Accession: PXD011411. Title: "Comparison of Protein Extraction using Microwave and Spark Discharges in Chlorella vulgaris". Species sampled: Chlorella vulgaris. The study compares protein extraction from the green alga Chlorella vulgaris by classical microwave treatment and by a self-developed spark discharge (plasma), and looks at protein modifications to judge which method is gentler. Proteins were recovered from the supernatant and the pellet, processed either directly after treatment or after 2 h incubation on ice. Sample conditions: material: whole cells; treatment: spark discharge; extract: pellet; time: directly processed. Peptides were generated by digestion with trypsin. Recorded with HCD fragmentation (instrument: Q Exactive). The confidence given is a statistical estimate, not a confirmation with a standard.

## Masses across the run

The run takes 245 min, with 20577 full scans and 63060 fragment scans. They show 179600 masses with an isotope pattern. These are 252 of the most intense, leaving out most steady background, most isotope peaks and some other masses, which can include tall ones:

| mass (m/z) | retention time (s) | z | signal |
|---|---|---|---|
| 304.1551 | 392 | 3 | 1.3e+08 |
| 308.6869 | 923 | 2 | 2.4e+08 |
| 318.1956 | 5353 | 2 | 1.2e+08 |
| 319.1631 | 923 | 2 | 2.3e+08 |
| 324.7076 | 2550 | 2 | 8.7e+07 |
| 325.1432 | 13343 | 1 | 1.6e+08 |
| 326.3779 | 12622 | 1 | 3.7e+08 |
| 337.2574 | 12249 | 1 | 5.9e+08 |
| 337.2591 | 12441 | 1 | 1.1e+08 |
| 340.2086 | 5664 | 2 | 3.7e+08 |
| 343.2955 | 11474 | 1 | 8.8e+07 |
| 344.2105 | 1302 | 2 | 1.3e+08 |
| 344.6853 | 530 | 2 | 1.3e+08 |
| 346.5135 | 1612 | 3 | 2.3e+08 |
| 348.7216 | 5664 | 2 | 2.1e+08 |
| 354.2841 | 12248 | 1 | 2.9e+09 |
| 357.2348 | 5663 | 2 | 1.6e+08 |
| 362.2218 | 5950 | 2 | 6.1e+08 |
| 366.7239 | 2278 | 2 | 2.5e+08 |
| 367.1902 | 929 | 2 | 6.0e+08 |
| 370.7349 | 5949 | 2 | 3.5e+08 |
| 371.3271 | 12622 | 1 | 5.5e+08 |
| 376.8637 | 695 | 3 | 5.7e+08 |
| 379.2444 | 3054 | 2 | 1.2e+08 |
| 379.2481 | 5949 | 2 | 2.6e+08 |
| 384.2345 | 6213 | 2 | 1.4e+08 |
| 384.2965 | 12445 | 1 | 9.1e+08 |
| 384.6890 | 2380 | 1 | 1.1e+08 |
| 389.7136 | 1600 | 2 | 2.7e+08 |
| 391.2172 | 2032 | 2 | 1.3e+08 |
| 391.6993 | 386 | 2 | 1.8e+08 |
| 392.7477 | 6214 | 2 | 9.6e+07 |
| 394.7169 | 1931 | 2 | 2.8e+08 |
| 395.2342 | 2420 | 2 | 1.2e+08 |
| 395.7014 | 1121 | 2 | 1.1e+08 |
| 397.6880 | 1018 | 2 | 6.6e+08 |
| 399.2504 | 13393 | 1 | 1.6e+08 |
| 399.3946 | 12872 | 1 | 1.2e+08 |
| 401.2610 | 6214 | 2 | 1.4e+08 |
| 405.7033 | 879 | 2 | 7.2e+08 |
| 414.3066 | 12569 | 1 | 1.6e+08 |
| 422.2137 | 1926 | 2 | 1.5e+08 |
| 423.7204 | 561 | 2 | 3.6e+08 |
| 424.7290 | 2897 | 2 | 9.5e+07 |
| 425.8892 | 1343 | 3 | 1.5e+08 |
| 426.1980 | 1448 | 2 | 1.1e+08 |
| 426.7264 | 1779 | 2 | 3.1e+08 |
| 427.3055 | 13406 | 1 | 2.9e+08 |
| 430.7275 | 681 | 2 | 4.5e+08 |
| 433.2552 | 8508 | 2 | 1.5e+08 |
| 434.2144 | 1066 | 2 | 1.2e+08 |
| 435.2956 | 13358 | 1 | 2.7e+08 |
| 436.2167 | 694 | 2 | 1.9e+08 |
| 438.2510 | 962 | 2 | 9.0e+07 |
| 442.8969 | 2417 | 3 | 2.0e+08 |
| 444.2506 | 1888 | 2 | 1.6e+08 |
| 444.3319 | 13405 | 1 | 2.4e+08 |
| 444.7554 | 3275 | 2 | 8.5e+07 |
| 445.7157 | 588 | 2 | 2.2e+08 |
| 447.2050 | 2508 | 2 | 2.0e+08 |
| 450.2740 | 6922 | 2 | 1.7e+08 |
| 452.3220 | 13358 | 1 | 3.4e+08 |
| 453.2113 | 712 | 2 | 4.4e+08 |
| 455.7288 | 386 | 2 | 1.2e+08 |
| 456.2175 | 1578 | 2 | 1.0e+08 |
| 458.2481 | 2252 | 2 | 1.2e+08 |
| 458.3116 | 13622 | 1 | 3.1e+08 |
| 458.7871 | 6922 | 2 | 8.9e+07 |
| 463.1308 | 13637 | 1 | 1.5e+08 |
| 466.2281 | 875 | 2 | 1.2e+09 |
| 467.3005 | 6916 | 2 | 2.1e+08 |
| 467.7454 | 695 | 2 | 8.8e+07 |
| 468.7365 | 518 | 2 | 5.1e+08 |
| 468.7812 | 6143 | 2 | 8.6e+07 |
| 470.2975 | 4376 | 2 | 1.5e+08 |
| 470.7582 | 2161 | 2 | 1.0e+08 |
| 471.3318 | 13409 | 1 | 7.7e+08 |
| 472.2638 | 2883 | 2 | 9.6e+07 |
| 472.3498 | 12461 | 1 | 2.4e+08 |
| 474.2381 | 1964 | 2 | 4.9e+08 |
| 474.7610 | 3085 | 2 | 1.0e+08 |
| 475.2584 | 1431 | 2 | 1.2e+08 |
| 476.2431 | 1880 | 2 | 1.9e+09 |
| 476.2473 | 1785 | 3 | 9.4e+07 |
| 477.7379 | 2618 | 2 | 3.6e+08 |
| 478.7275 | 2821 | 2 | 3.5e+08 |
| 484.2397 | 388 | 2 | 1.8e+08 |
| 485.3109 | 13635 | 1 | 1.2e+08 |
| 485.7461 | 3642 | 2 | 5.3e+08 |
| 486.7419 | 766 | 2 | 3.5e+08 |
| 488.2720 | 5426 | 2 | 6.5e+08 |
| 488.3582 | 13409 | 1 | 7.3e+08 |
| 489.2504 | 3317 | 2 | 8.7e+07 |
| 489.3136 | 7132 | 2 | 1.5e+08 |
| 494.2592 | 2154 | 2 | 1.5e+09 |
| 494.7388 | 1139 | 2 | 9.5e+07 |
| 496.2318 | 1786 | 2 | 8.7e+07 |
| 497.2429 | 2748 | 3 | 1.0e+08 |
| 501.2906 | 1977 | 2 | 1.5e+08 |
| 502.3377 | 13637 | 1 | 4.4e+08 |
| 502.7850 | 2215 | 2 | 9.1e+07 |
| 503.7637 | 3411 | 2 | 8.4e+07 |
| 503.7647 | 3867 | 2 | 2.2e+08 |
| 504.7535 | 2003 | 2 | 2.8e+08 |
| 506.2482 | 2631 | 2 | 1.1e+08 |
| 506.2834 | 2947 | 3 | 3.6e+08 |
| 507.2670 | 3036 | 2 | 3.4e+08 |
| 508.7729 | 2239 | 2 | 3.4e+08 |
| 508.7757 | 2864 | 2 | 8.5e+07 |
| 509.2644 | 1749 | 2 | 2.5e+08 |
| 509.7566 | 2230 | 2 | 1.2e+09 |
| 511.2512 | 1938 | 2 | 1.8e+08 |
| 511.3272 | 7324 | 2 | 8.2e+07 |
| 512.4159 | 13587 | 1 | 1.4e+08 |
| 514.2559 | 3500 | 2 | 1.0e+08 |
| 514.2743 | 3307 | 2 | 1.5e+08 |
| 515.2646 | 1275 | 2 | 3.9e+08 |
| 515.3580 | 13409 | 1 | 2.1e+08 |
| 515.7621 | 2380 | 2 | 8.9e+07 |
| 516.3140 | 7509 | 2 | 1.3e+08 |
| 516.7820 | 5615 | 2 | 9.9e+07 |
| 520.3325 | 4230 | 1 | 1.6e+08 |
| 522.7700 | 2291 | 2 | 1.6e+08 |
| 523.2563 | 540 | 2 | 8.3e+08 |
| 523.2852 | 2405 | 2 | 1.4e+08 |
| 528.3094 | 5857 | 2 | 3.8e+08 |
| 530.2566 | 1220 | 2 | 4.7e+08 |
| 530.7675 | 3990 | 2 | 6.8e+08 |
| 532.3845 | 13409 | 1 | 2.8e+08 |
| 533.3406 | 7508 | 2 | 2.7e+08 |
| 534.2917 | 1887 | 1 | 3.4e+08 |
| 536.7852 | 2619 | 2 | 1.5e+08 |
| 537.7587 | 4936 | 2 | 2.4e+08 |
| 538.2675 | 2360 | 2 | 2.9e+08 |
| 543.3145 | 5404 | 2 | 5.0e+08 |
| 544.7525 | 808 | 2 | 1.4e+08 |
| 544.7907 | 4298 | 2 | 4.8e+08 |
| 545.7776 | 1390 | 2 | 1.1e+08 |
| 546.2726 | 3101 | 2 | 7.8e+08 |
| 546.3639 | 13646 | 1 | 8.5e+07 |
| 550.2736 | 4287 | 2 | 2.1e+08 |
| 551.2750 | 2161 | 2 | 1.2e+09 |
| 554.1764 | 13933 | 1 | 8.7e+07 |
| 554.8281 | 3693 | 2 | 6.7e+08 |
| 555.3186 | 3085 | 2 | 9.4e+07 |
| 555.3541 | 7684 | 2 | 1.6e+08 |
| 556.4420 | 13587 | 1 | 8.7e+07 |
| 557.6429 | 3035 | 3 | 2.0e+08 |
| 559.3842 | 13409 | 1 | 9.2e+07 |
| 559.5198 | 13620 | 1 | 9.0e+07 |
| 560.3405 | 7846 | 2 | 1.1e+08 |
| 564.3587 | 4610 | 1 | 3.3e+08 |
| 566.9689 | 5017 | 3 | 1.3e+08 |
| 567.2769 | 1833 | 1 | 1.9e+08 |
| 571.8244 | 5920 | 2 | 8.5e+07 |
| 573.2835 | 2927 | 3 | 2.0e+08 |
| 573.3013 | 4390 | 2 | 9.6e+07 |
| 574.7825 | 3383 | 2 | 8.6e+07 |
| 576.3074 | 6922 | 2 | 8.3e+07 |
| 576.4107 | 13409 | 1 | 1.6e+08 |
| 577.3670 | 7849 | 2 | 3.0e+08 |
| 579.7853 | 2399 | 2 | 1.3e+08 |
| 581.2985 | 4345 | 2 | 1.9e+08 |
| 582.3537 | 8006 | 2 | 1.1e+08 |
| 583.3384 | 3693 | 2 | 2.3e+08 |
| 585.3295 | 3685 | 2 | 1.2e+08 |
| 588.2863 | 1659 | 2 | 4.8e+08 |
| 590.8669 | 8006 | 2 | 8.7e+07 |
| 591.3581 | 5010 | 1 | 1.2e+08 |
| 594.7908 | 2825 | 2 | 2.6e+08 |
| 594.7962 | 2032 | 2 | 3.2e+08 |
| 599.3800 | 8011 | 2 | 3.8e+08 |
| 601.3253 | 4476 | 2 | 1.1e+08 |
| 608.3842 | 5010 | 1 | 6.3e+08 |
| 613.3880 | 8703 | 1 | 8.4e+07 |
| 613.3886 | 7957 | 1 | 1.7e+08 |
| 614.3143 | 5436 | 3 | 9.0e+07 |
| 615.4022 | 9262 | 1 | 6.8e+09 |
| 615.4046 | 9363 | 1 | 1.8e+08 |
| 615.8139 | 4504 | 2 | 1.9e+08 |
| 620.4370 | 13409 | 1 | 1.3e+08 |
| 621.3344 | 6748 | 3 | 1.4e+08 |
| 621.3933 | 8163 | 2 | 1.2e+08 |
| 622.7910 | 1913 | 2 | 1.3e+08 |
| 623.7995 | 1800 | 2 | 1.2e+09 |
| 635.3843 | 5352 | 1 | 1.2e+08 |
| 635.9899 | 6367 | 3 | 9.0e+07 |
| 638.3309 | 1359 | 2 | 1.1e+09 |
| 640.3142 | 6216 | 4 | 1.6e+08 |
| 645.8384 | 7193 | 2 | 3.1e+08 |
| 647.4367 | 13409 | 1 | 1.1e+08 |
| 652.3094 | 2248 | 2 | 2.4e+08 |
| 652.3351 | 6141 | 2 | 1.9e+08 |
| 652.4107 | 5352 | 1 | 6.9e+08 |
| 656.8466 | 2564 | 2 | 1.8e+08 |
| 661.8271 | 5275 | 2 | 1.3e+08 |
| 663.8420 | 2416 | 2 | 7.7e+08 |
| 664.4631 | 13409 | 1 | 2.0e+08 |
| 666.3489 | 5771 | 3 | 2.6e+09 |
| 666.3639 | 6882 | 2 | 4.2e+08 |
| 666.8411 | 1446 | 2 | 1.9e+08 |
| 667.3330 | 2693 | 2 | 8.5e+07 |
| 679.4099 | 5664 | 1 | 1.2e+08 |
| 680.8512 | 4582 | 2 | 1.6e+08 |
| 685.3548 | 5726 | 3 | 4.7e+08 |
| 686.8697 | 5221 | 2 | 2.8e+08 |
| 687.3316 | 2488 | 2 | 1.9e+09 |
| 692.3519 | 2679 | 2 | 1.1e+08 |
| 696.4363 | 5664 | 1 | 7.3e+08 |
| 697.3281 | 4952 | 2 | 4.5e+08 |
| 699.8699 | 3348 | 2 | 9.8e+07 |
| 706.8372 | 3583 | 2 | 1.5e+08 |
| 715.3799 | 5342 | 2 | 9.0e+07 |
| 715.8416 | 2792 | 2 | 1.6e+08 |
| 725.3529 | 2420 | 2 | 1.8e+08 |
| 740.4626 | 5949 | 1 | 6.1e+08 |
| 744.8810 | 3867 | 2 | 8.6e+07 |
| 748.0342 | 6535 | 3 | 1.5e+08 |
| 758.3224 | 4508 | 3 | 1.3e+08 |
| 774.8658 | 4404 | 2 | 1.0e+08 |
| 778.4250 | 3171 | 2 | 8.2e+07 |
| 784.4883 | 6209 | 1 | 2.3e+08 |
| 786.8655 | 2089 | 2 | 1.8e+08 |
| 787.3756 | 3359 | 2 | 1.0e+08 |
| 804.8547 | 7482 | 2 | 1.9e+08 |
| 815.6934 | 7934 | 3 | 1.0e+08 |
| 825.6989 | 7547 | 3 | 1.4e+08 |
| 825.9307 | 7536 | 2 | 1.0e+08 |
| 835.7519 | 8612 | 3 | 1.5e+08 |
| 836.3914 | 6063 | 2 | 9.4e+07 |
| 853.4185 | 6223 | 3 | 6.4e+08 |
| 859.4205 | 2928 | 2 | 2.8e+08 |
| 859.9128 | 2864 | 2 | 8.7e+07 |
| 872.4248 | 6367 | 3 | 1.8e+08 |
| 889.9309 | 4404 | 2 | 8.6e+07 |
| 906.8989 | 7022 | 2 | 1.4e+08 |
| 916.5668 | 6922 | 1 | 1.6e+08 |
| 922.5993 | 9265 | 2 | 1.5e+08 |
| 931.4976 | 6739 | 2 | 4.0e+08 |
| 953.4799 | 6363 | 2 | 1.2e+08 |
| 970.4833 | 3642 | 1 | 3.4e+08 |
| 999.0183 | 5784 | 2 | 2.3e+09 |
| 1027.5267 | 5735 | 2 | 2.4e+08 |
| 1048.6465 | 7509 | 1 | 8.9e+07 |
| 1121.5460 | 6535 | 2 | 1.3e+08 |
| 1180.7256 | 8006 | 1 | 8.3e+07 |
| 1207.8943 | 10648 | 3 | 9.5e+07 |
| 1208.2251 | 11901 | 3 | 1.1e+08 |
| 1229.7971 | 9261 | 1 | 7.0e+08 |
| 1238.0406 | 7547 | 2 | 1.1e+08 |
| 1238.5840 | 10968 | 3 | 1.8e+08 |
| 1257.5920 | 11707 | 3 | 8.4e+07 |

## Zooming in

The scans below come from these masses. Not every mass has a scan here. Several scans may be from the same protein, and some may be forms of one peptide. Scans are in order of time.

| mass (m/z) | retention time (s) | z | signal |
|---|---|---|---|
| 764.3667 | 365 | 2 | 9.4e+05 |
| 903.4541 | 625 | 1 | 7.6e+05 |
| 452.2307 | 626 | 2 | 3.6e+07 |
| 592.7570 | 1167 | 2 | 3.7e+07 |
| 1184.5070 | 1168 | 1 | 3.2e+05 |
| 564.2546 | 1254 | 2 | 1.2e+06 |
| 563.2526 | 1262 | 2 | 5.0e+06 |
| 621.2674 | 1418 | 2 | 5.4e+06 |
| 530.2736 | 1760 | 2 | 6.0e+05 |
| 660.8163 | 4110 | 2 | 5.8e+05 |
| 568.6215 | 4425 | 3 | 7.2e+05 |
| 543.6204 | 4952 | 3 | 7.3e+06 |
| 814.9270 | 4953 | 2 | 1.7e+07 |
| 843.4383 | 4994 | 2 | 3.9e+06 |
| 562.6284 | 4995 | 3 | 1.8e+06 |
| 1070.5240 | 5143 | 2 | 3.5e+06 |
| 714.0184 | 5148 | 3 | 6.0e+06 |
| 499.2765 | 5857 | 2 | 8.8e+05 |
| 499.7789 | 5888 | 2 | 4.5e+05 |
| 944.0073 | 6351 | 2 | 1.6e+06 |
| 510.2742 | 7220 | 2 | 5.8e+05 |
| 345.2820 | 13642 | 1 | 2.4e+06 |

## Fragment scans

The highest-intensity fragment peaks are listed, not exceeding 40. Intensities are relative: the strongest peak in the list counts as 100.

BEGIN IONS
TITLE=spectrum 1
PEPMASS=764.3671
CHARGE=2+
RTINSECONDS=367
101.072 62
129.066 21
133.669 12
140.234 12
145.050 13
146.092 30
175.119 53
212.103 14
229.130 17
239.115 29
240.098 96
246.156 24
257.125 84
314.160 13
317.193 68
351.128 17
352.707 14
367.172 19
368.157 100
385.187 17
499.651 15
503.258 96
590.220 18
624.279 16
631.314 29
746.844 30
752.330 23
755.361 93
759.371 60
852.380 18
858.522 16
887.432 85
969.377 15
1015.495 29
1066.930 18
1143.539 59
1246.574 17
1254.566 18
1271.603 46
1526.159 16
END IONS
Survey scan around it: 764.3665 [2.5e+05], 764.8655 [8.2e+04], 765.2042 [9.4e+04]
Assigned peaks: 368.157 = b3-NH3; 503.258 = y5; 240.098 = b2-NH3; 755.361 = p-H2O^2; 887.432 = y8; 257.125 = b2; 317.193 = y3; 101.072 = a1; 759.371 = y7; 1143.539 = y10; 175.119 = y1; 1271.603 = y11; 1015.495 = y9; 239.115 = b2-H2O; 631.314 = y6; 246.156 = y2; 752.330 = b6-NH3; 367.172 = b3-H2O; 1254.566 = y11-NH3; 229.130 = a2; 385.187 = b3; 624.279 = b5-NH3
Proposed peptides:
  QQQQQQQQGEAAR: 99%
Protein: CBM20 domain-containing protein (D9Q98_008457, A0A9D4YTF3)

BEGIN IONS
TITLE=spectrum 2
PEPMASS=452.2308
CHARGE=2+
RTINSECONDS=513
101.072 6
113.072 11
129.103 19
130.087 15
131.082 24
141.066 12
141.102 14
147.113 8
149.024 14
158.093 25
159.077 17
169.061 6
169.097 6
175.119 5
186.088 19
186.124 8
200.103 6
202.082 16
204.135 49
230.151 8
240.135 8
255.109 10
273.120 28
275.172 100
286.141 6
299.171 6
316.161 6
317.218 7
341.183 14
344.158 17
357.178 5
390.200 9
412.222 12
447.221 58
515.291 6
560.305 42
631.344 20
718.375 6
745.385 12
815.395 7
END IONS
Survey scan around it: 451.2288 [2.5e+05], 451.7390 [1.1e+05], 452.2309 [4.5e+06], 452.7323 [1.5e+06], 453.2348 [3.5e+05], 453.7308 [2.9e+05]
Assigned peaks: 204.135 = y2; 273.120 = b3; 158.093 = a2; 631.344 = y6; 186.088 = b2; 129.103 = y1-H2O; 130.087 = y1-NH3; 255.109 = b3-H2O; 186.124 = y2-H2O; 147.113 = y1; 815.395 = y8-NH3; 317.218 = y3; 718.375 = y7; 169.061 = b2-NH3; 101.072 = Imm-Q; 299.171 = QLG internal
Proposed peptides:
  ANSDAQLGK: 90%
Protein: Fructose-bisphosphate aldolase (D9Q98_002570, A0A9D4TTS5)

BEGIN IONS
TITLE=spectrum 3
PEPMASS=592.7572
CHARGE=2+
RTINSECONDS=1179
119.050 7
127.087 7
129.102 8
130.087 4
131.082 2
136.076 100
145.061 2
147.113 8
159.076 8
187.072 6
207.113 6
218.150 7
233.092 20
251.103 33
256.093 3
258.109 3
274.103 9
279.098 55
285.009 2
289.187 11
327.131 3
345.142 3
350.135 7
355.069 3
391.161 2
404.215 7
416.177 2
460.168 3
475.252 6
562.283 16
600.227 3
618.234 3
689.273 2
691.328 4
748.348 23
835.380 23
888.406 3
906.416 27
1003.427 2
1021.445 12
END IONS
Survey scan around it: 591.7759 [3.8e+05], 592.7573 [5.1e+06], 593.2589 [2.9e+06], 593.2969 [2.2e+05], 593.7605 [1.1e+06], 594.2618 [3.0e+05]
Assigned peaks: 136.076 = Imm-Y; 279.098 = b2; 251.103 = a2; 906.416 = y10; 748.348 = y8; 835.380 = y9; 562.283 = y6; 1021.445 = y11; 289.187 = y3; 274.103 = DAS internal; 159.076 = AS internal; 147.113 = y1; 129.102 = y1-H2O; 350.135 = b3; 404.215 = y4; 218.150 = y2; 187.072 = DA internal; 475.252 = y5; 691.328 = y7; 130.087 = y1-NH3; 345.142 = ASGE internal; 256.093 = DAS-H2O internal; 888.406 = y10-H2O; 258.109 = ADA internal; 131.082 = AS-CO internal; 1003.427 = y11-H2O; 145.061 = SG internal
Proposed peptides:
  YDASGESADAAK: 99%
Protein: Fructose-bisphosphate aldolase (D9Q98_002570, A0A9D4TTS5)

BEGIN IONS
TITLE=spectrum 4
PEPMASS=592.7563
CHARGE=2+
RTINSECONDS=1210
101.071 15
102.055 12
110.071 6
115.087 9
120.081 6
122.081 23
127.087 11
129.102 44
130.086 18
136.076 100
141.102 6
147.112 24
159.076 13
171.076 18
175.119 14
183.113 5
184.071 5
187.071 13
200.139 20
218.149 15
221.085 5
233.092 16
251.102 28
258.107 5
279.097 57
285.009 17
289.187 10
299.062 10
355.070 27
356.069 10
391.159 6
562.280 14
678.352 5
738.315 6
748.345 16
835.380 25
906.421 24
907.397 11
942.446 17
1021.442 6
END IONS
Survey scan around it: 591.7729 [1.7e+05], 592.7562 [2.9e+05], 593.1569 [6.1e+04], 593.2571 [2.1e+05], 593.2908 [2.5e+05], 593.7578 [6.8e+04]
The same precursor as scan 3. Shared peaks include that scan's y1, y2, y3, y6, y8, y9, y10 and y11.
Assigned peaks: 136.076 = Imm-Y; 279.097 = b2; 129.102 = y1-H2O; 251.102 = a2; 835.380 = y9; 147.112 = y1; 906.421 = y10; 200.139 = y2-H2O; 130.086 = y1-NH3; 748.345 = y8; 218.149 = y2; 562.280 = y6; 159.076 = AS internal; 187.071 = DA internal; 102.055 = Imm-E; 289.187 = y3; 1021.442 = y11; 258.107 = ADA internal
Proposed peptides:
  YDASGESADAAK: 99%
Protein: Fructose-bisphosphate aldolase (D9Q98_002570, A0A9D4TTS5)

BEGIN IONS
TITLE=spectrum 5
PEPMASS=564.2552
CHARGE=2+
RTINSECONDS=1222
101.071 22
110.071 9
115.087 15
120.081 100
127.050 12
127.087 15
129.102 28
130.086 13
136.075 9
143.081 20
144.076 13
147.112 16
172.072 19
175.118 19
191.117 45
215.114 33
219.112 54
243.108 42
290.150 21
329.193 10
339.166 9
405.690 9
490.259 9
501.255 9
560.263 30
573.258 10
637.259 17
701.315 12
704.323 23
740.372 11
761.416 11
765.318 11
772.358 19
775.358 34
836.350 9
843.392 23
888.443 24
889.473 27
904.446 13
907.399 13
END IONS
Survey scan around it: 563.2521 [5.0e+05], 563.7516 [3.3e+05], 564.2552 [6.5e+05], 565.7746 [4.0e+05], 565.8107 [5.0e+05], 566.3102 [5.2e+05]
Assigned peaks: 120.081 = Imm-F; 219.112 = b2; 191.117 = a2; 843.392 = y8-CH4SO; 101.071 = Imm-Q; 290.150 = b3; 772.358 = y7-CH4SO; 175.118 = y1; 637.259 = y5; 907.399 = y8; 765.318 = y6; 573.258 = y5-CH4SO; 329.193 = y3-CH4SO; 836.350 = y7
Proposed peptides:
  FAAAQEDM(ox)AR with an M+2 precursor: 99%
Protein: ADP,ATP carrier protein (D9Q98_003923, A0A9D4TQV5)

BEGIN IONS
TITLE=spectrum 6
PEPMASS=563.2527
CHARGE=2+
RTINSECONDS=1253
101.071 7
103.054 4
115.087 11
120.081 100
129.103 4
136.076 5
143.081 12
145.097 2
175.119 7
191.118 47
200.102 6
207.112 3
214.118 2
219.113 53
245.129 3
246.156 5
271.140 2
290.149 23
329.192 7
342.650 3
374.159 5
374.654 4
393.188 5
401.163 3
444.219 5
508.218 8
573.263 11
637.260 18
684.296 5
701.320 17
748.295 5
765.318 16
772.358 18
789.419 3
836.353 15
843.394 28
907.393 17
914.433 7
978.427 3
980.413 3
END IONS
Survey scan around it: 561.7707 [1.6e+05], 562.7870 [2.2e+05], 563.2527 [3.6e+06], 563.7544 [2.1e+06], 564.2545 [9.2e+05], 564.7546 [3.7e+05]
Assigned peaks: 120.081 = Imm-F; 219.113 = b2; 191.118 = a2; 843.394 = y8-CH4SO; 290.149 = b3; 772.358 = y7-CH4SO; 637.260 = y5; 907.393 = y8; 701.320 = y6-CH4SO; 765.318 = y6; 836.353 = y7; 143.081 = AA internal; 573.263 = y5-CH4SO; 115.087 = AA-CO internal; 508.218 = y4; 175.119 = y1; 329.192 = y3-CH4SO; 914.433 = y9-CH4SO; 101.071 = Imm-Q; 200.102 = AQ internal; 748.295 = y6-NH3; 374.159 = y6-H2O^2; 444.219 = y4-CH4SO; 246.156 = y2; 393.188 = y3; 374.654 = y6-NH3^2; 978.427 = y9; 214.118 = AAA internal; 271.140 = AAQ internal
Proposed peptides:
  FAAAQEDM(ox)AR: 99%
Protein: ADP,ATP carrier protein (D9Q98_003923, A0A9D4TQV5)

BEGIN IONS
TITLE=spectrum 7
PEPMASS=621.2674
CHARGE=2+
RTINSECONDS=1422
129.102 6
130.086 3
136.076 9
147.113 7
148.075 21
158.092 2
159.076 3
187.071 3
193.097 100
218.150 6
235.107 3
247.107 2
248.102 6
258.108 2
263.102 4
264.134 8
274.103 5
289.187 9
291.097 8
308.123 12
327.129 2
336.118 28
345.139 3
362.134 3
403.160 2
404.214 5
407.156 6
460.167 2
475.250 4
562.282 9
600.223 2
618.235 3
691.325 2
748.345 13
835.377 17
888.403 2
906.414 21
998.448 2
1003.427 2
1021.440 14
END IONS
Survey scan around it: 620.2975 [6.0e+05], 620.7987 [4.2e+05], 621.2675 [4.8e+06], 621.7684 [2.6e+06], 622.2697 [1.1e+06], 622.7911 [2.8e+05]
Compared with scan 3, this peptide measures about 57.02 Da heavier. The peaks in common include scan 3's y4, y5, y6, y7, y8, y9, y10 and y11. Moved by the same mass: that scan's b2 to 336.118, b3 to 407.156.
Assigned peaks: 193.097 = a1; 336.118 = b2; 906.414 = y10; 835.377 = y9; 1021.440 = y11; 748.345 = y8; 308.123 = a2; 562.282 = y6; 136.076 = Imm-Y; 289.187 = y3; 147.113 = y1; 407.156 = b3; 129.102 = y1-H2O; 218.150 = y2; 404.214 = y4; 274.103 = DAS internal; 475.250 = y5; 130.086 = y1-NH3; 159.076 = AS internal; 345.139 = ASGE internal; 187.071 = DA internal; 258.108 = ADA internal; 691.325 = y7; 1003.427 = y11-H2O; 888.403 = y10-H2O
Proposed peptides:
  (cam)-YDASGESADAAK: 80%
Protein: Fructose-bisphosphate aldolase (D9Q98_002570, A0A9D4TTS5), if the peptide is right

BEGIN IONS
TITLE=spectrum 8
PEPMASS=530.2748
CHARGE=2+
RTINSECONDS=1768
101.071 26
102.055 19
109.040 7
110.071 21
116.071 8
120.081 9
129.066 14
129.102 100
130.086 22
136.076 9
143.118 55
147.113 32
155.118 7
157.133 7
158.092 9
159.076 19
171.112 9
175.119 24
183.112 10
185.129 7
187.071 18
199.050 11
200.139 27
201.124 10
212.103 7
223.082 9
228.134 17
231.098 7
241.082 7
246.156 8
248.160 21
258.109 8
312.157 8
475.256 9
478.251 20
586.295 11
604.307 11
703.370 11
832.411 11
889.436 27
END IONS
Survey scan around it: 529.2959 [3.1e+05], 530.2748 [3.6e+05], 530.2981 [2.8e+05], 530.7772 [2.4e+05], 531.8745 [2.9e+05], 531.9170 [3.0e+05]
Assigned peaks: 143.118 = a1; 889.436 = y8; 200.139 = a2; 101.071 = Imm-Q; 175.119 = y1; 102.055 = Imm-E; 228.134 = b2; 832.411 = y7; 586.295 = y5-H2O; 703.370 = y6; 604.307 = y5; 158.092 = y1-NH3; 171.112 = b1; 475.256 = y4
Proposed peptides:
  (cam)-LGEVEQATR: 85%
Protein: phosphoenolpyruvate carboxylase (D9Q98_003928, A0A9D4YY26)

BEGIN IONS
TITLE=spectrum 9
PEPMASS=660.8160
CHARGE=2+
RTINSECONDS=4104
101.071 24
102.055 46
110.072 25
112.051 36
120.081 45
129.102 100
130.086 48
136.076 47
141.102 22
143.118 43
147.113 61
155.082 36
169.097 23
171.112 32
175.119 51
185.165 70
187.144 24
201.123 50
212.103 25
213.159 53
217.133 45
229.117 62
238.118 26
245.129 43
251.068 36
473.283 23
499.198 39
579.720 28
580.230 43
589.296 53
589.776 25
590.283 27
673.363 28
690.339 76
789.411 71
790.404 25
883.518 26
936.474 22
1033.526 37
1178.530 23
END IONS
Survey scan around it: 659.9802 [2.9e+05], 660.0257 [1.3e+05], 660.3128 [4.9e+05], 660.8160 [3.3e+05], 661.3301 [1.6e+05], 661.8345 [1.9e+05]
Assigned peaks: 690.339 = y6; 789.411 = y7; 589.296 = y5; 175.119 = y1; 120.081 = Imm-F; 1033.526 = y9; 936.474 = y8
Proposed peptides:
  DGNPFVTPDTTR with an M+1 precursor: 99%
Protein: phosphoenolpyruvate carboxylase (D9Q98_003928, A0A9D4YY26)

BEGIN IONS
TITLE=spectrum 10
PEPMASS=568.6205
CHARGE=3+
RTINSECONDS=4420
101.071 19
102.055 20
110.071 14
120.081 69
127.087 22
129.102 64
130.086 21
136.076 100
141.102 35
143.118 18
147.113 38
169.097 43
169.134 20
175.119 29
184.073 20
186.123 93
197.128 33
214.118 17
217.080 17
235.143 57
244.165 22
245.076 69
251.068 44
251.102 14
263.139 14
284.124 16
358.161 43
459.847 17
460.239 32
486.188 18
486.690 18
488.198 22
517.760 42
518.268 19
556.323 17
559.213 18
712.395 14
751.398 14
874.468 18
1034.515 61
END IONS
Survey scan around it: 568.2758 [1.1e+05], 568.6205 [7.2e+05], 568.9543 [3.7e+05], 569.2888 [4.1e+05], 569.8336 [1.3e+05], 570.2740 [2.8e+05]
Assigned peaks: 136.076 = Imm-Y; 186.123 = a2; 129.102 = y1-H2O; 1034.515 = y9; 358.161 = DEL internal; 517.760 = y9^2; 147.113 = y1; 460.239 = y4; 130.086 = y1-NH3; 102.055 = Imm-E; 214.118 = b2; 284.124 = PAD internal; 751.398 = y6
Proposed peptides:
  NVDELVPADYKPSEK: 90%
Protein: phosphoenolpyruvate carboxylase (D9Q98_003928, A0A9D4YY26)

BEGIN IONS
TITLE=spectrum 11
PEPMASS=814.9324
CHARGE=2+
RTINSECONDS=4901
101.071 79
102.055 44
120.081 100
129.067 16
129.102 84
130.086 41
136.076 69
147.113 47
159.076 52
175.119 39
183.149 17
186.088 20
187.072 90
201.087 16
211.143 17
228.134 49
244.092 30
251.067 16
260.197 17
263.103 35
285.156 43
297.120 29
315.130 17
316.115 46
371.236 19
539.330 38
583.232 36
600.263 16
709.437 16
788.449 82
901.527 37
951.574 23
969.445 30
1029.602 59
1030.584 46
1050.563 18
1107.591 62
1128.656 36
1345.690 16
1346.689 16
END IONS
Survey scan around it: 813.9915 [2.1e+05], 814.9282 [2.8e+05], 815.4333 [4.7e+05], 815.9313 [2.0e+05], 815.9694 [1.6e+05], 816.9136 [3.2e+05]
Assigned peaks: 187.072 = b2; 129.102 = y1-H2O; 788.449 = y7; 101.071 = Imm-Q; 1029.602 = y9; 159.076 = a2; 147.113 = y1; 316.115 = b3; 102.055 = Imm-E; 285.156 = ANV internal; 130.086 = y1-NH3; 901.527 = y8; 583.232 = b6-NH3; 1128.656 = y10; 297.120 = EAN-H2O internal; 315.130 = EAN internal; 260.197 = y2; 600.263 = b6
Proposed peptides:
  GEEANVQIAQESLLK: 90%
Protein: Fructose-bisphosphate aldolase (D9Q98_002570, A0A9D4TTS5)

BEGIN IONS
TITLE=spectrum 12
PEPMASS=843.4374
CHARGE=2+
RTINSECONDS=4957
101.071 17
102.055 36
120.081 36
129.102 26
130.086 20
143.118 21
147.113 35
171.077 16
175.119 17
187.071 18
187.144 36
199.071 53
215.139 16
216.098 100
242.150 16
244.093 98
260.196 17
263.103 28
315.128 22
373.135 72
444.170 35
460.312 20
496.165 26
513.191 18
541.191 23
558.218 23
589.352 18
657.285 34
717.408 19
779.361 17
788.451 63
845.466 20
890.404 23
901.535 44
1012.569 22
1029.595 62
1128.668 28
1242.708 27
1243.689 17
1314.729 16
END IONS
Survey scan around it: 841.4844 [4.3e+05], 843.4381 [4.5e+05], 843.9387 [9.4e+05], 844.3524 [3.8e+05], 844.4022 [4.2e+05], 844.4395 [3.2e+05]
Against scan 11, the neutral mass is about 57.01 Da heavier. Recurring here: scan 11's y1, y2, y7, y8, y9 and y10. Shifted by that mass: that scan's b3 to 373.135, b6 to 657.285.
Assigned peaks: 216.098 = a2; 244.093 = b2; 373.135 = b3; 788.451 = y7; 1029.595 = y9; 901.535 = y8; 102.055 = Imm-E; 444.170 = b4; 147.113 = y1; 657.285 = b6; 1128.668 = y10; 1242.708 = y11; 129.102 = y1-H2O; 558.218 = b5; 541.191 = b5-NH3; 1012.569 = y9-NH3; 315.128 = EAN internal; 130.086 = y1-NH3; 460.312 = y4; 717.408 = y6; 589.352 = y5; 101.071 = Imm-Q; 260.196 = y2; 242.150 = QI internal
Proposed peptides:
  (cam)-GEEANVQIAQESLLK: 50%
  GE(cam)EANVQIAQESLLK: 15%
The site of the modification is ambiguous.
Protein: Fructose-bisphosphate aldolase (D9Q98_002570, A0A9D4TTS5), if the peptide is right

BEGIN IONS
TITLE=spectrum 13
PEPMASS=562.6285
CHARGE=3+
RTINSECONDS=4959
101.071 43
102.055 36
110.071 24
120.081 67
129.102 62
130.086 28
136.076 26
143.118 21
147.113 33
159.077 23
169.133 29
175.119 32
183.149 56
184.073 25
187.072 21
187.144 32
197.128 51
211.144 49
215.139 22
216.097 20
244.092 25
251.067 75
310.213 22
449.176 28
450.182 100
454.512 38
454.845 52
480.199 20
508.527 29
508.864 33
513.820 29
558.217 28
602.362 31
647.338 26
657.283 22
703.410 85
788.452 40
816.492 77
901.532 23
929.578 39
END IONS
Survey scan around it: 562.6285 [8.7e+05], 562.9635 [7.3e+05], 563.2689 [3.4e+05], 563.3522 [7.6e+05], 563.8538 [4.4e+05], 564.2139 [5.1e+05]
Compared with scan 11, this peptide measures about 57.01 Da heavier. Recurring here: that scan's y1, y7 and y8. Moved by the same mass: scan 11's b2 to 244.092, b6 to 657.283.
Assigned peaks: 129.102 = y1-H2O; 101.071 = Imm-Q; 788.452 = y7; 102.055 = Imm-E; 147.113 = y1; 187.144 = y3^2; 130.086 = y1-NH3; 558.217 = b5; 244.092 = b2; 901.532 = y8; 657.283 = b6; 216.097 = a2
Proposed peptides:
  (cam)-GEEANVQIAQESLLK: 55%
  GE(cam)EANVQIAQESLLK: 5%
  GEE(cam)ANVQIAQESLLK: 5%
The site of the modification is ambiguous.
Protein: Fructose-bisphosphate aldolase (D9Q98_002570, A0A9D4TTS5), if the peptide is right

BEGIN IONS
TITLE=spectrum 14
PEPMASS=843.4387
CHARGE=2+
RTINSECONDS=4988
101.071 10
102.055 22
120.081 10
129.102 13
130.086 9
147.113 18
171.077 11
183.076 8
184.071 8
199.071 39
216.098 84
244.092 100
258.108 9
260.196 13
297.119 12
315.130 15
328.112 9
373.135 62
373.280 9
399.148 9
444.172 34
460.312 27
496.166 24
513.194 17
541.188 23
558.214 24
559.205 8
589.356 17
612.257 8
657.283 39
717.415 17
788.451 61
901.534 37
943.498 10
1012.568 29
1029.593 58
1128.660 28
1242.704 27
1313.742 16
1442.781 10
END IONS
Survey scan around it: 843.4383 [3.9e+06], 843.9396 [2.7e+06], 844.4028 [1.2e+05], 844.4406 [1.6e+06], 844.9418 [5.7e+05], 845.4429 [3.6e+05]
Relative to scan 11, this peptide measures about 57.01 Da heavier. Recurring here: that scan's y1, y2, y7, y8, y9 and y10. Moved by the same mass: scan 11's b3 to 373.135, b6 to 657.283.
Assigned peaks: 244.092 = b2; 216.098 = a2; 373.135 = b3; 788.451 = y7; 1029.593 = y9; 657.283 = b6; 901.534 = y8; 444.172 = b4; 1012.568 = y9-NH3; 1128.660 = y10; 1242.704 = y11; 460.312 = y4; 558.214 = b5; 541.188 = b5-NH3; 102.055 = Imm-E; 147.113 = y1; 717.415 = y6; 589.356 = y5; 1313.742 = y12; 315.130 = EAN internal; 129.102 = y1-H2O; 260.196 = y2; 297.119 = EAN-H2O internal; 101.071 = Imm-Q; 1442.781 = y13; 373.280 = y3; 130.086 = y1-NH3; 258.108 = QE internal
Proposed peptides:
  (cam)-GEEANVQIAQESLLK: 65%
  GE(cam)EANVQIAQESLLK: 10%
The site of the modification is ambiguous.
Protein: Fructose-bisphosphate aldolase (D9Q98_002570, A0A9D4TTS5), if the peptide is right

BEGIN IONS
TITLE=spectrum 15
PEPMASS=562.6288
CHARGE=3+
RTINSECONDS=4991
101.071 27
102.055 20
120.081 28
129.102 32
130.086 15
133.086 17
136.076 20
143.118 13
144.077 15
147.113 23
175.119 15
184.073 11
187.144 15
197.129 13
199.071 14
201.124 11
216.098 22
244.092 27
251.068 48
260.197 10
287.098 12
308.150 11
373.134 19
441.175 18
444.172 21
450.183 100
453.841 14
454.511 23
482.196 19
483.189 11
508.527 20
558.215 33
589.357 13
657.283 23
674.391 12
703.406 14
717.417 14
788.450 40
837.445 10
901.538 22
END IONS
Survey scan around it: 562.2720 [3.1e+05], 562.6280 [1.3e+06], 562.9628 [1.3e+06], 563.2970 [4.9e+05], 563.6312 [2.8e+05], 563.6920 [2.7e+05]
Relative to scan 11, this peptide measures about 57.01 Da heavier. Shared peaks include scan 11's y1, y2, y7 and y8. Shifted by that mass: scan 11's b2 to 244.092, b3 to 373.134, b6 to 657.283.
Assigned peaks: 788.450 = y7; 558.215 = b5; 129.102 = y1-H2O; 244.092 = b2; 101.071 = Imm-Q; 657.283 = b6; 147.113 = y1; 901.538 = y8; 216.098 = a2; 444.172 = b4; 102.055 = Imm-E; 373.134 = b3; 130.086 = y1-NH3; 187.144 = y3^2; 717.417 = y6; 589.357 = y5; 260.197 = y2
Proposed peptides:
  (cam)-GEEANVQIAQESLLK: 70%
Protein: Fructose-bisphosphate aldolase (D9Q98_002570, A0A9D4TTS5), if the peptide is right

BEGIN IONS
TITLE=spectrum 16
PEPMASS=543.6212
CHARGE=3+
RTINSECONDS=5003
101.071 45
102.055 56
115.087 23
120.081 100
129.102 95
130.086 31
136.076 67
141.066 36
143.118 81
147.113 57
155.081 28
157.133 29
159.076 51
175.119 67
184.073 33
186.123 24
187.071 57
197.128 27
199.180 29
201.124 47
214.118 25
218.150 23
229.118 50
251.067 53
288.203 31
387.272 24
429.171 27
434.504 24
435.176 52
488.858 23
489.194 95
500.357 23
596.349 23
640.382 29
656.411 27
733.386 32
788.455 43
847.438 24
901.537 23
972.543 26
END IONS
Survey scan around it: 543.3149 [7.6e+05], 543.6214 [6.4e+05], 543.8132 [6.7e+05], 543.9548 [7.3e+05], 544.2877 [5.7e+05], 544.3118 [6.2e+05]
The same neutral mass as scan 11, in a different charge state, but 2 min later. Recurring here: scan 11's b2, y1, y7 and y8.
Assigned peaks: 129.102 = y1-H2O; 147.113 = y1; 187.071 = b2; 102.055 = Imm-E; 159.076 = a2; 101.071 = Imm-Q; 788.455 = y7; 130.086 = y1-NH3; 901.537 = y8
Proposed peptides:
  GEEANVQIAQESLLK: 90%
Protein: Fructose-bisphosphate aldolase (D9Q98_002570, A0A9D4TTS5)

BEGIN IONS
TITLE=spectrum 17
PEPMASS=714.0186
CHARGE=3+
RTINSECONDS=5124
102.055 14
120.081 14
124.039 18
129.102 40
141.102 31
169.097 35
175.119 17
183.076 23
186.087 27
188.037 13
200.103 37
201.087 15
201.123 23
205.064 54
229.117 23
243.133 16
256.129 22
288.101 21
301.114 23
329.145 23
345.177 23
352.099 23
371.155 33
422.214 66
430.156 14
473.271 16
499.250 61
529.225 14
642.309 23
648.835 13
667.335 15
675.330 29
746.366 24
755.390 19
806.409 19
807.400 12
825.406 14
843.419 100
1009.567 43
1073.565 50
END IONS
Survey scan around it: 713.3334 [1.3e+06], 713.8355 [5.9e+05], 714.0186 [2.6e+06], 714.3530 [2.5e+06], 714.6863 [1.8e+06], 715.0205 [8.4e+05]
Assigned peaks: 843.419 = y9; 422.214 = y9^2; 499.250 = PASDK internal; 200.103 = b2; 371.155 = PASD internal; 675.330 = y7; 746.366 = y8; 329.145 = b3; 345.177 = y4; 301.114 = AND internal; 642.309 = b6; 256.129 = PAS internal; 755.390 = b7; 806.409 = y16^2; 473.271 = y5; 430.156 = EAND internal; 102.055 = Imm-E; 529.225 = b5; 825.406 = y9-H2O
Proposed peptides:
  (cam)-AAEAELLEANDLPASDKPASA: 65%
Protein: ADP,ATP carrier protein (D9Q98_003923, A0A9D4TQV5), if the peptide is right

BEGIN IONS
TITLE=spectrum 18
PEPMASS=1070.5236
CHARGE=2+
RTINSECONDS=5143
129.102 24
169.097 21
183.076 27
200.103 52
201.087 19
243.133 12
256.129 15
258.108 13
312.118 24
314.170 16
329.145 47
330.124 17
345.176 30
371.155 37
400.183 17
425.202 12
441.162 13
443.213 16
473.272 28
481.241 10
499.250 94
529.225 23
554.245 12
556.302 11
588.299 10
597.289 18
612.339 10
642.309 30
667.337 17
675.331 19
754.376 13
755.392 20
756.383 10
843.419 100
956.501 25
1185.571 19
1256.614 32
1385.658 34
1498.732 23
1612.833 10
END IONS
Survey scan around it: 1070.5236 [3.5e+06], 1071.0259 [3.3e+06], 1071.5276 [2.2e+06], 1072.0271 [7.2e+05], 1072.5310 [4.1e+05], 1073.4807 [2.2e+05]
Assigned peaks: 843.419 = y9; 499.250 = PASDK internal; 200.103 = b2; 329.145 = b3; 371.155 = PASD internal; 1385.658 = y14; 1256.614 = y13; 345.176 = y4; 642.309 = b6; 473.272 = y5; 183.076 = AE-H2O internal; 956.501 = y10; 529.225 = b5; 1498.732 = y15; 169.097 = PA internal; 755.392 = b7; 675.331 = y7; 1185.571 = y12; 201.087 = AE internal; 400.183 = b4; 314.170 = AEL internal; 443.213 = EAEL internal; 256.129 = PAS internal; 243.133 = EL internal; 588.299 = y6
Proposed peptides:
  (cam)-AAEAELLEANDLPASDKPASA: 75%
Protein: ADP,ATP carrier protein (D9Q98_003923, A0A9D4TQV5), if the peptide is right

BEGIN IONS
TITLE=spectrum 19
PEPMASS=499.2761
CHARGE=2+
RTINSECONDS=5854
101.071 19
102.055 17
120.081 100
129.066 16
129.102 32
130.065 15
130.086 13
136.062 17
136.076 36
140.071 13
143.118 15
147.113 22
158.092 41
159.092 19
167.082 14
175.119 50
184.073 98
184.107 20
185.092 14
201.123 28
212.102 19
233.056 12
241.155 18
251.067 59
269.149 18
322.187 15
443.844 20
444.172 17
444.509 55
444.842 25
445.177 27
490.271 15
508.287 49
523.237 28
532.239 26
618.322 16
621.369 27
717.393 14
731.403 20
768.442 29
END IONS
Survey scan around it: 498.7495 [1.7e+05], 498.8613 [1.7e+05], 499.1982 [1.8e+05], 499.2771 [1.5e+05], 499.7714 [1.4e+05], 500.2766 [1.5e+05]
Assigned peaks: 120.081 = Imm-F; 175.119 = y1; 508.287 = y4; 158.092 = y1-NH3; 768.442 = y6; 621.369 = y5; 101.071 = a1; 212.102 = b2-H2O; 490.271 = b4; 322.187 = y2
Proposed peptides:
  QTFLSVFR: 99%
Protein: phosphoenolpyruvate carboxylase (D9Q98_003928, A0A9D4YY26)

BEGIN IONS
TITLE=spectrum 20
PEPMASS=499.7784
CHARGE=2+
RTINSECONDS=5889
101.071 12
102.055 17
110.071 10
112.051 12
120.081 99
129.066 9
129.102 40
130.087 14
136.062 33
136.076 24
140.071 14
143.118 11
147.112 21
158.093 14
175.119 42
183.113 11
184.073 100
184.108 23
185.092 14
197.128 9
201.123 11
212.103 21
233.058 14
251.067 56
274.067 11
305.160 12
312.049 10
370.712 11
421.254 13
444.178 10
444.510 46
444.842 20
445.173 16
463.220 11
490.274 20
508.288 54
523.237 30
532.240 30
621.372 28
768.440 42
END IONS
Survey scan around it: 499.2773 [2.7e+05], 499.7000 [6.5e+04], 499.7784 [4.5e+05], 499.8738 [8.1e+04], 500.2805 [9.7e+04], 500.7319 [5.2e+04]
Assigned peaks: 120.081 = Imm-F; 508.288 = y4; 768.440 = y6; 175.119 = y1; 621.372 = y5; 212.103 = b2-H2O; 490.274 = y4-H2O; 158.093 = y1-NH3; 421.254 = y3; 101.071 = a1; 305.160 = y2-NH3
Proposed peptides:
  QTFLSVFR with an M+1 precursor: 99%
Protein: phosphoenolpyruvate carboxylase (D9Q98_003928, A0A9D4YY26)

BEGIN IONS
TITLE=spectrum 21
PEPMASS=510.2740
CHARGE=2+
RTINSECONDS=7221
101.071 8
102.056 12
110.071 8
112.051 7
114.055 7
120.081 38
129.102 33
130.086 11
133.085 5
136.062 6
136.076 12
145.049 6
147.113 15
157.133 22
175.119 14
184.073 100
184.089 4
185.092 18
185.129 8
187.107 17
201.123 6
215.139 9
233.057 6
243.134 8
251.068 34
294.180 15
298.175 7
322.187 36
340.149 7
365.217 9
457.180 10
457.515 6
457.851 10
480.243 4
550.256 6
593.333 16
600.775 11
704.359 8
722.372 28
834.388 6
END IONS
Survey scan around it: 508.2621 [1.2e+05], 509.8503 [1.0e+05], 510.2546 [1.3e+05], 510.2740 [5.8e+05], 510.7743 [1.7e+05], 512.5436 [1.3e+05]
Assigned peaks: 120.081 = Imm-F; 129.102 = y1-H2O; 722.372 = y6; 185.092 = b2; 593.333 = y5; 147.113 = y1; 294.180 = y2; 102.056 = Imm-E; 130.086 = y1-NH3; 365.217 = y3; 704.359 = y6-H2O; 298.175 = b3; 114.055 = b1; 480.243 = y4
Proposed peptides:
  (ac)-AALELDAFK: 99%
Protein: Serine/threonine-protein phosphatase (D9Q98_005468, A0A9D4TM39)

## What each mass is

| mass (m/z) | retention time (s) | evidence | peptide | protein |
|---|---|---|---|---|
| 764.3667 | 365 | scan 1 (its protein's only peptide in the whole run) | QQQQQQQQGEAAR | CBM20 domain-containing protein (A0A9D4YTF3) (rests on one peptide) |
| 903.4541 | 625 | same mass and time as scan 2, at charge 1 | ANSDAQLGK | Fructose-bisphosphate aldolase (A0A9D4TTS5) |
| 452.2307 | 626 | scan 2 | ANSDAQLGK | Fructose-bisphosphate aldolase (A0A9D4TTS5) |
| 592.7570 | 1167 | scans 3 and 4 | YDASGESADAAK | Fructose-bisphosphate aldolase (A0A9D4TTS5) |
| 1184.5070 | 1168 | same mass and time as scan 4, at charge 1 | YDASGESADAAK | Fructose-bisphosphate aldolase (A0A9D4TTS5) |
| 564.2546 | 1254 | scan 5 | FAAAQEDM(ox)AR with an M+2 precursor | ADP,ATP carrier protein (A0A9D4TQV5) |
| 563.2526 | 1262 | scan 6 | FAAAQEDM(ox)AR | ADP,ATP carrier protein (A0A9D4TQV5) |
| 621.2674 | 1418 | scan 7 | (cam)-YDASGESADAAK (uncertain) | Fructose-bisphosphate aldolase (A0A9D4TTS5), if the peptide is right |
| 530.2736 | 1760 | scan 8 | (cam)-LGEVEQATR | phosphoenolpyruvate carboxylase (A0A9D4YY26) |
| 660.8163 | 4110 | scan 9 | DGNPFVTPDTTR with an M+1 precursor | phosphoenolpyruvate carboxylase (A0A9D4YY26) |
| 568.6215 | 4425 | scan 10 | NVDELVPADYKPSEK | phosphoenolpyruvate carboxylase (A0A9D4YY26) |
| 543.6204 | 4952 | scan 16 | GEEANVQIAQESLLK | Fructose-bisphosphate aldolase (A0A9D4TTS5) |
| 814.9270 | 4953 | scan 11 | GEEANVQIAQESLLK | Fructose-bisphosphate aldolase (A0A9D4TTS5) |
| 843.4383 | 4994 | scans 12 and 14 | (cam)-GEEANVQIAQESLLK (uncertain) | Fructose-bisphosphate aldolase (A0A9D4TTS5), if the peptide is right |
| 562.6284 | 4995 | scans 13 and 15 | (cam)-GEEANVQIAQESLLK (uncertain) | Fructose-bisphosphate aldolase (A0A9D4TTS5), if the peptide is right |
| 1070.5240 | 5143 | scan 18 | (cam)-AAEAELLEANDLPASDKPASA (uncertain) | ADP,ATP carrier protein (A0A9D4TQV5), if the peptide is right |
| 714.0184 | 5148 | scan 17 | (cam)-AAEAELLEANDLPASDKPASA (uncertain) | ADP,ATP carrier protein (A0A9D4TQV5), if the peptide is right |
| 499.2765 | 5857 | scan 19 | QTFLSVFR | phosphoenolpyruvate carboxylase (A0A9D4YY26) |
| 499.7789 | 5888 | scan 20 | QTFLSVFR with an M+1 precursor | phosphoenolpyruvate carboxylase (A0A9D4YY26) |
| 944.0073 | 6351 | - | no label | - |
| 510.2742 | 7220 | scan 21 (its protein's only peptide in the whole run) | (ac)-AALELDAFK | Serine/threonine-protein phosphatase (A0A9D4TM39) (rests on one peptide) |
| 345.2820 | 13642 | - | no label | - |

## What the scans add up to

- Scans 2, 3, 4, 11 and 16: 3 peptides of Fructose-bisphosphate aldolase (D9Q98_002570, A0A9D4TTS5). These scans cover residues 331-345 and 349-369 of its 378 residues. Scans 7, 12, 13, 14 and 15 may belong here too.
- Scans 8, 9, 10, 19 and 20: 4 peptides of phosphoenolpyruvate carboxylase (D9Q98_003928, A0A9D4YY26). These scans cover residues 39-46, 121-129, 281-292 and 917-931 of its 968 residues.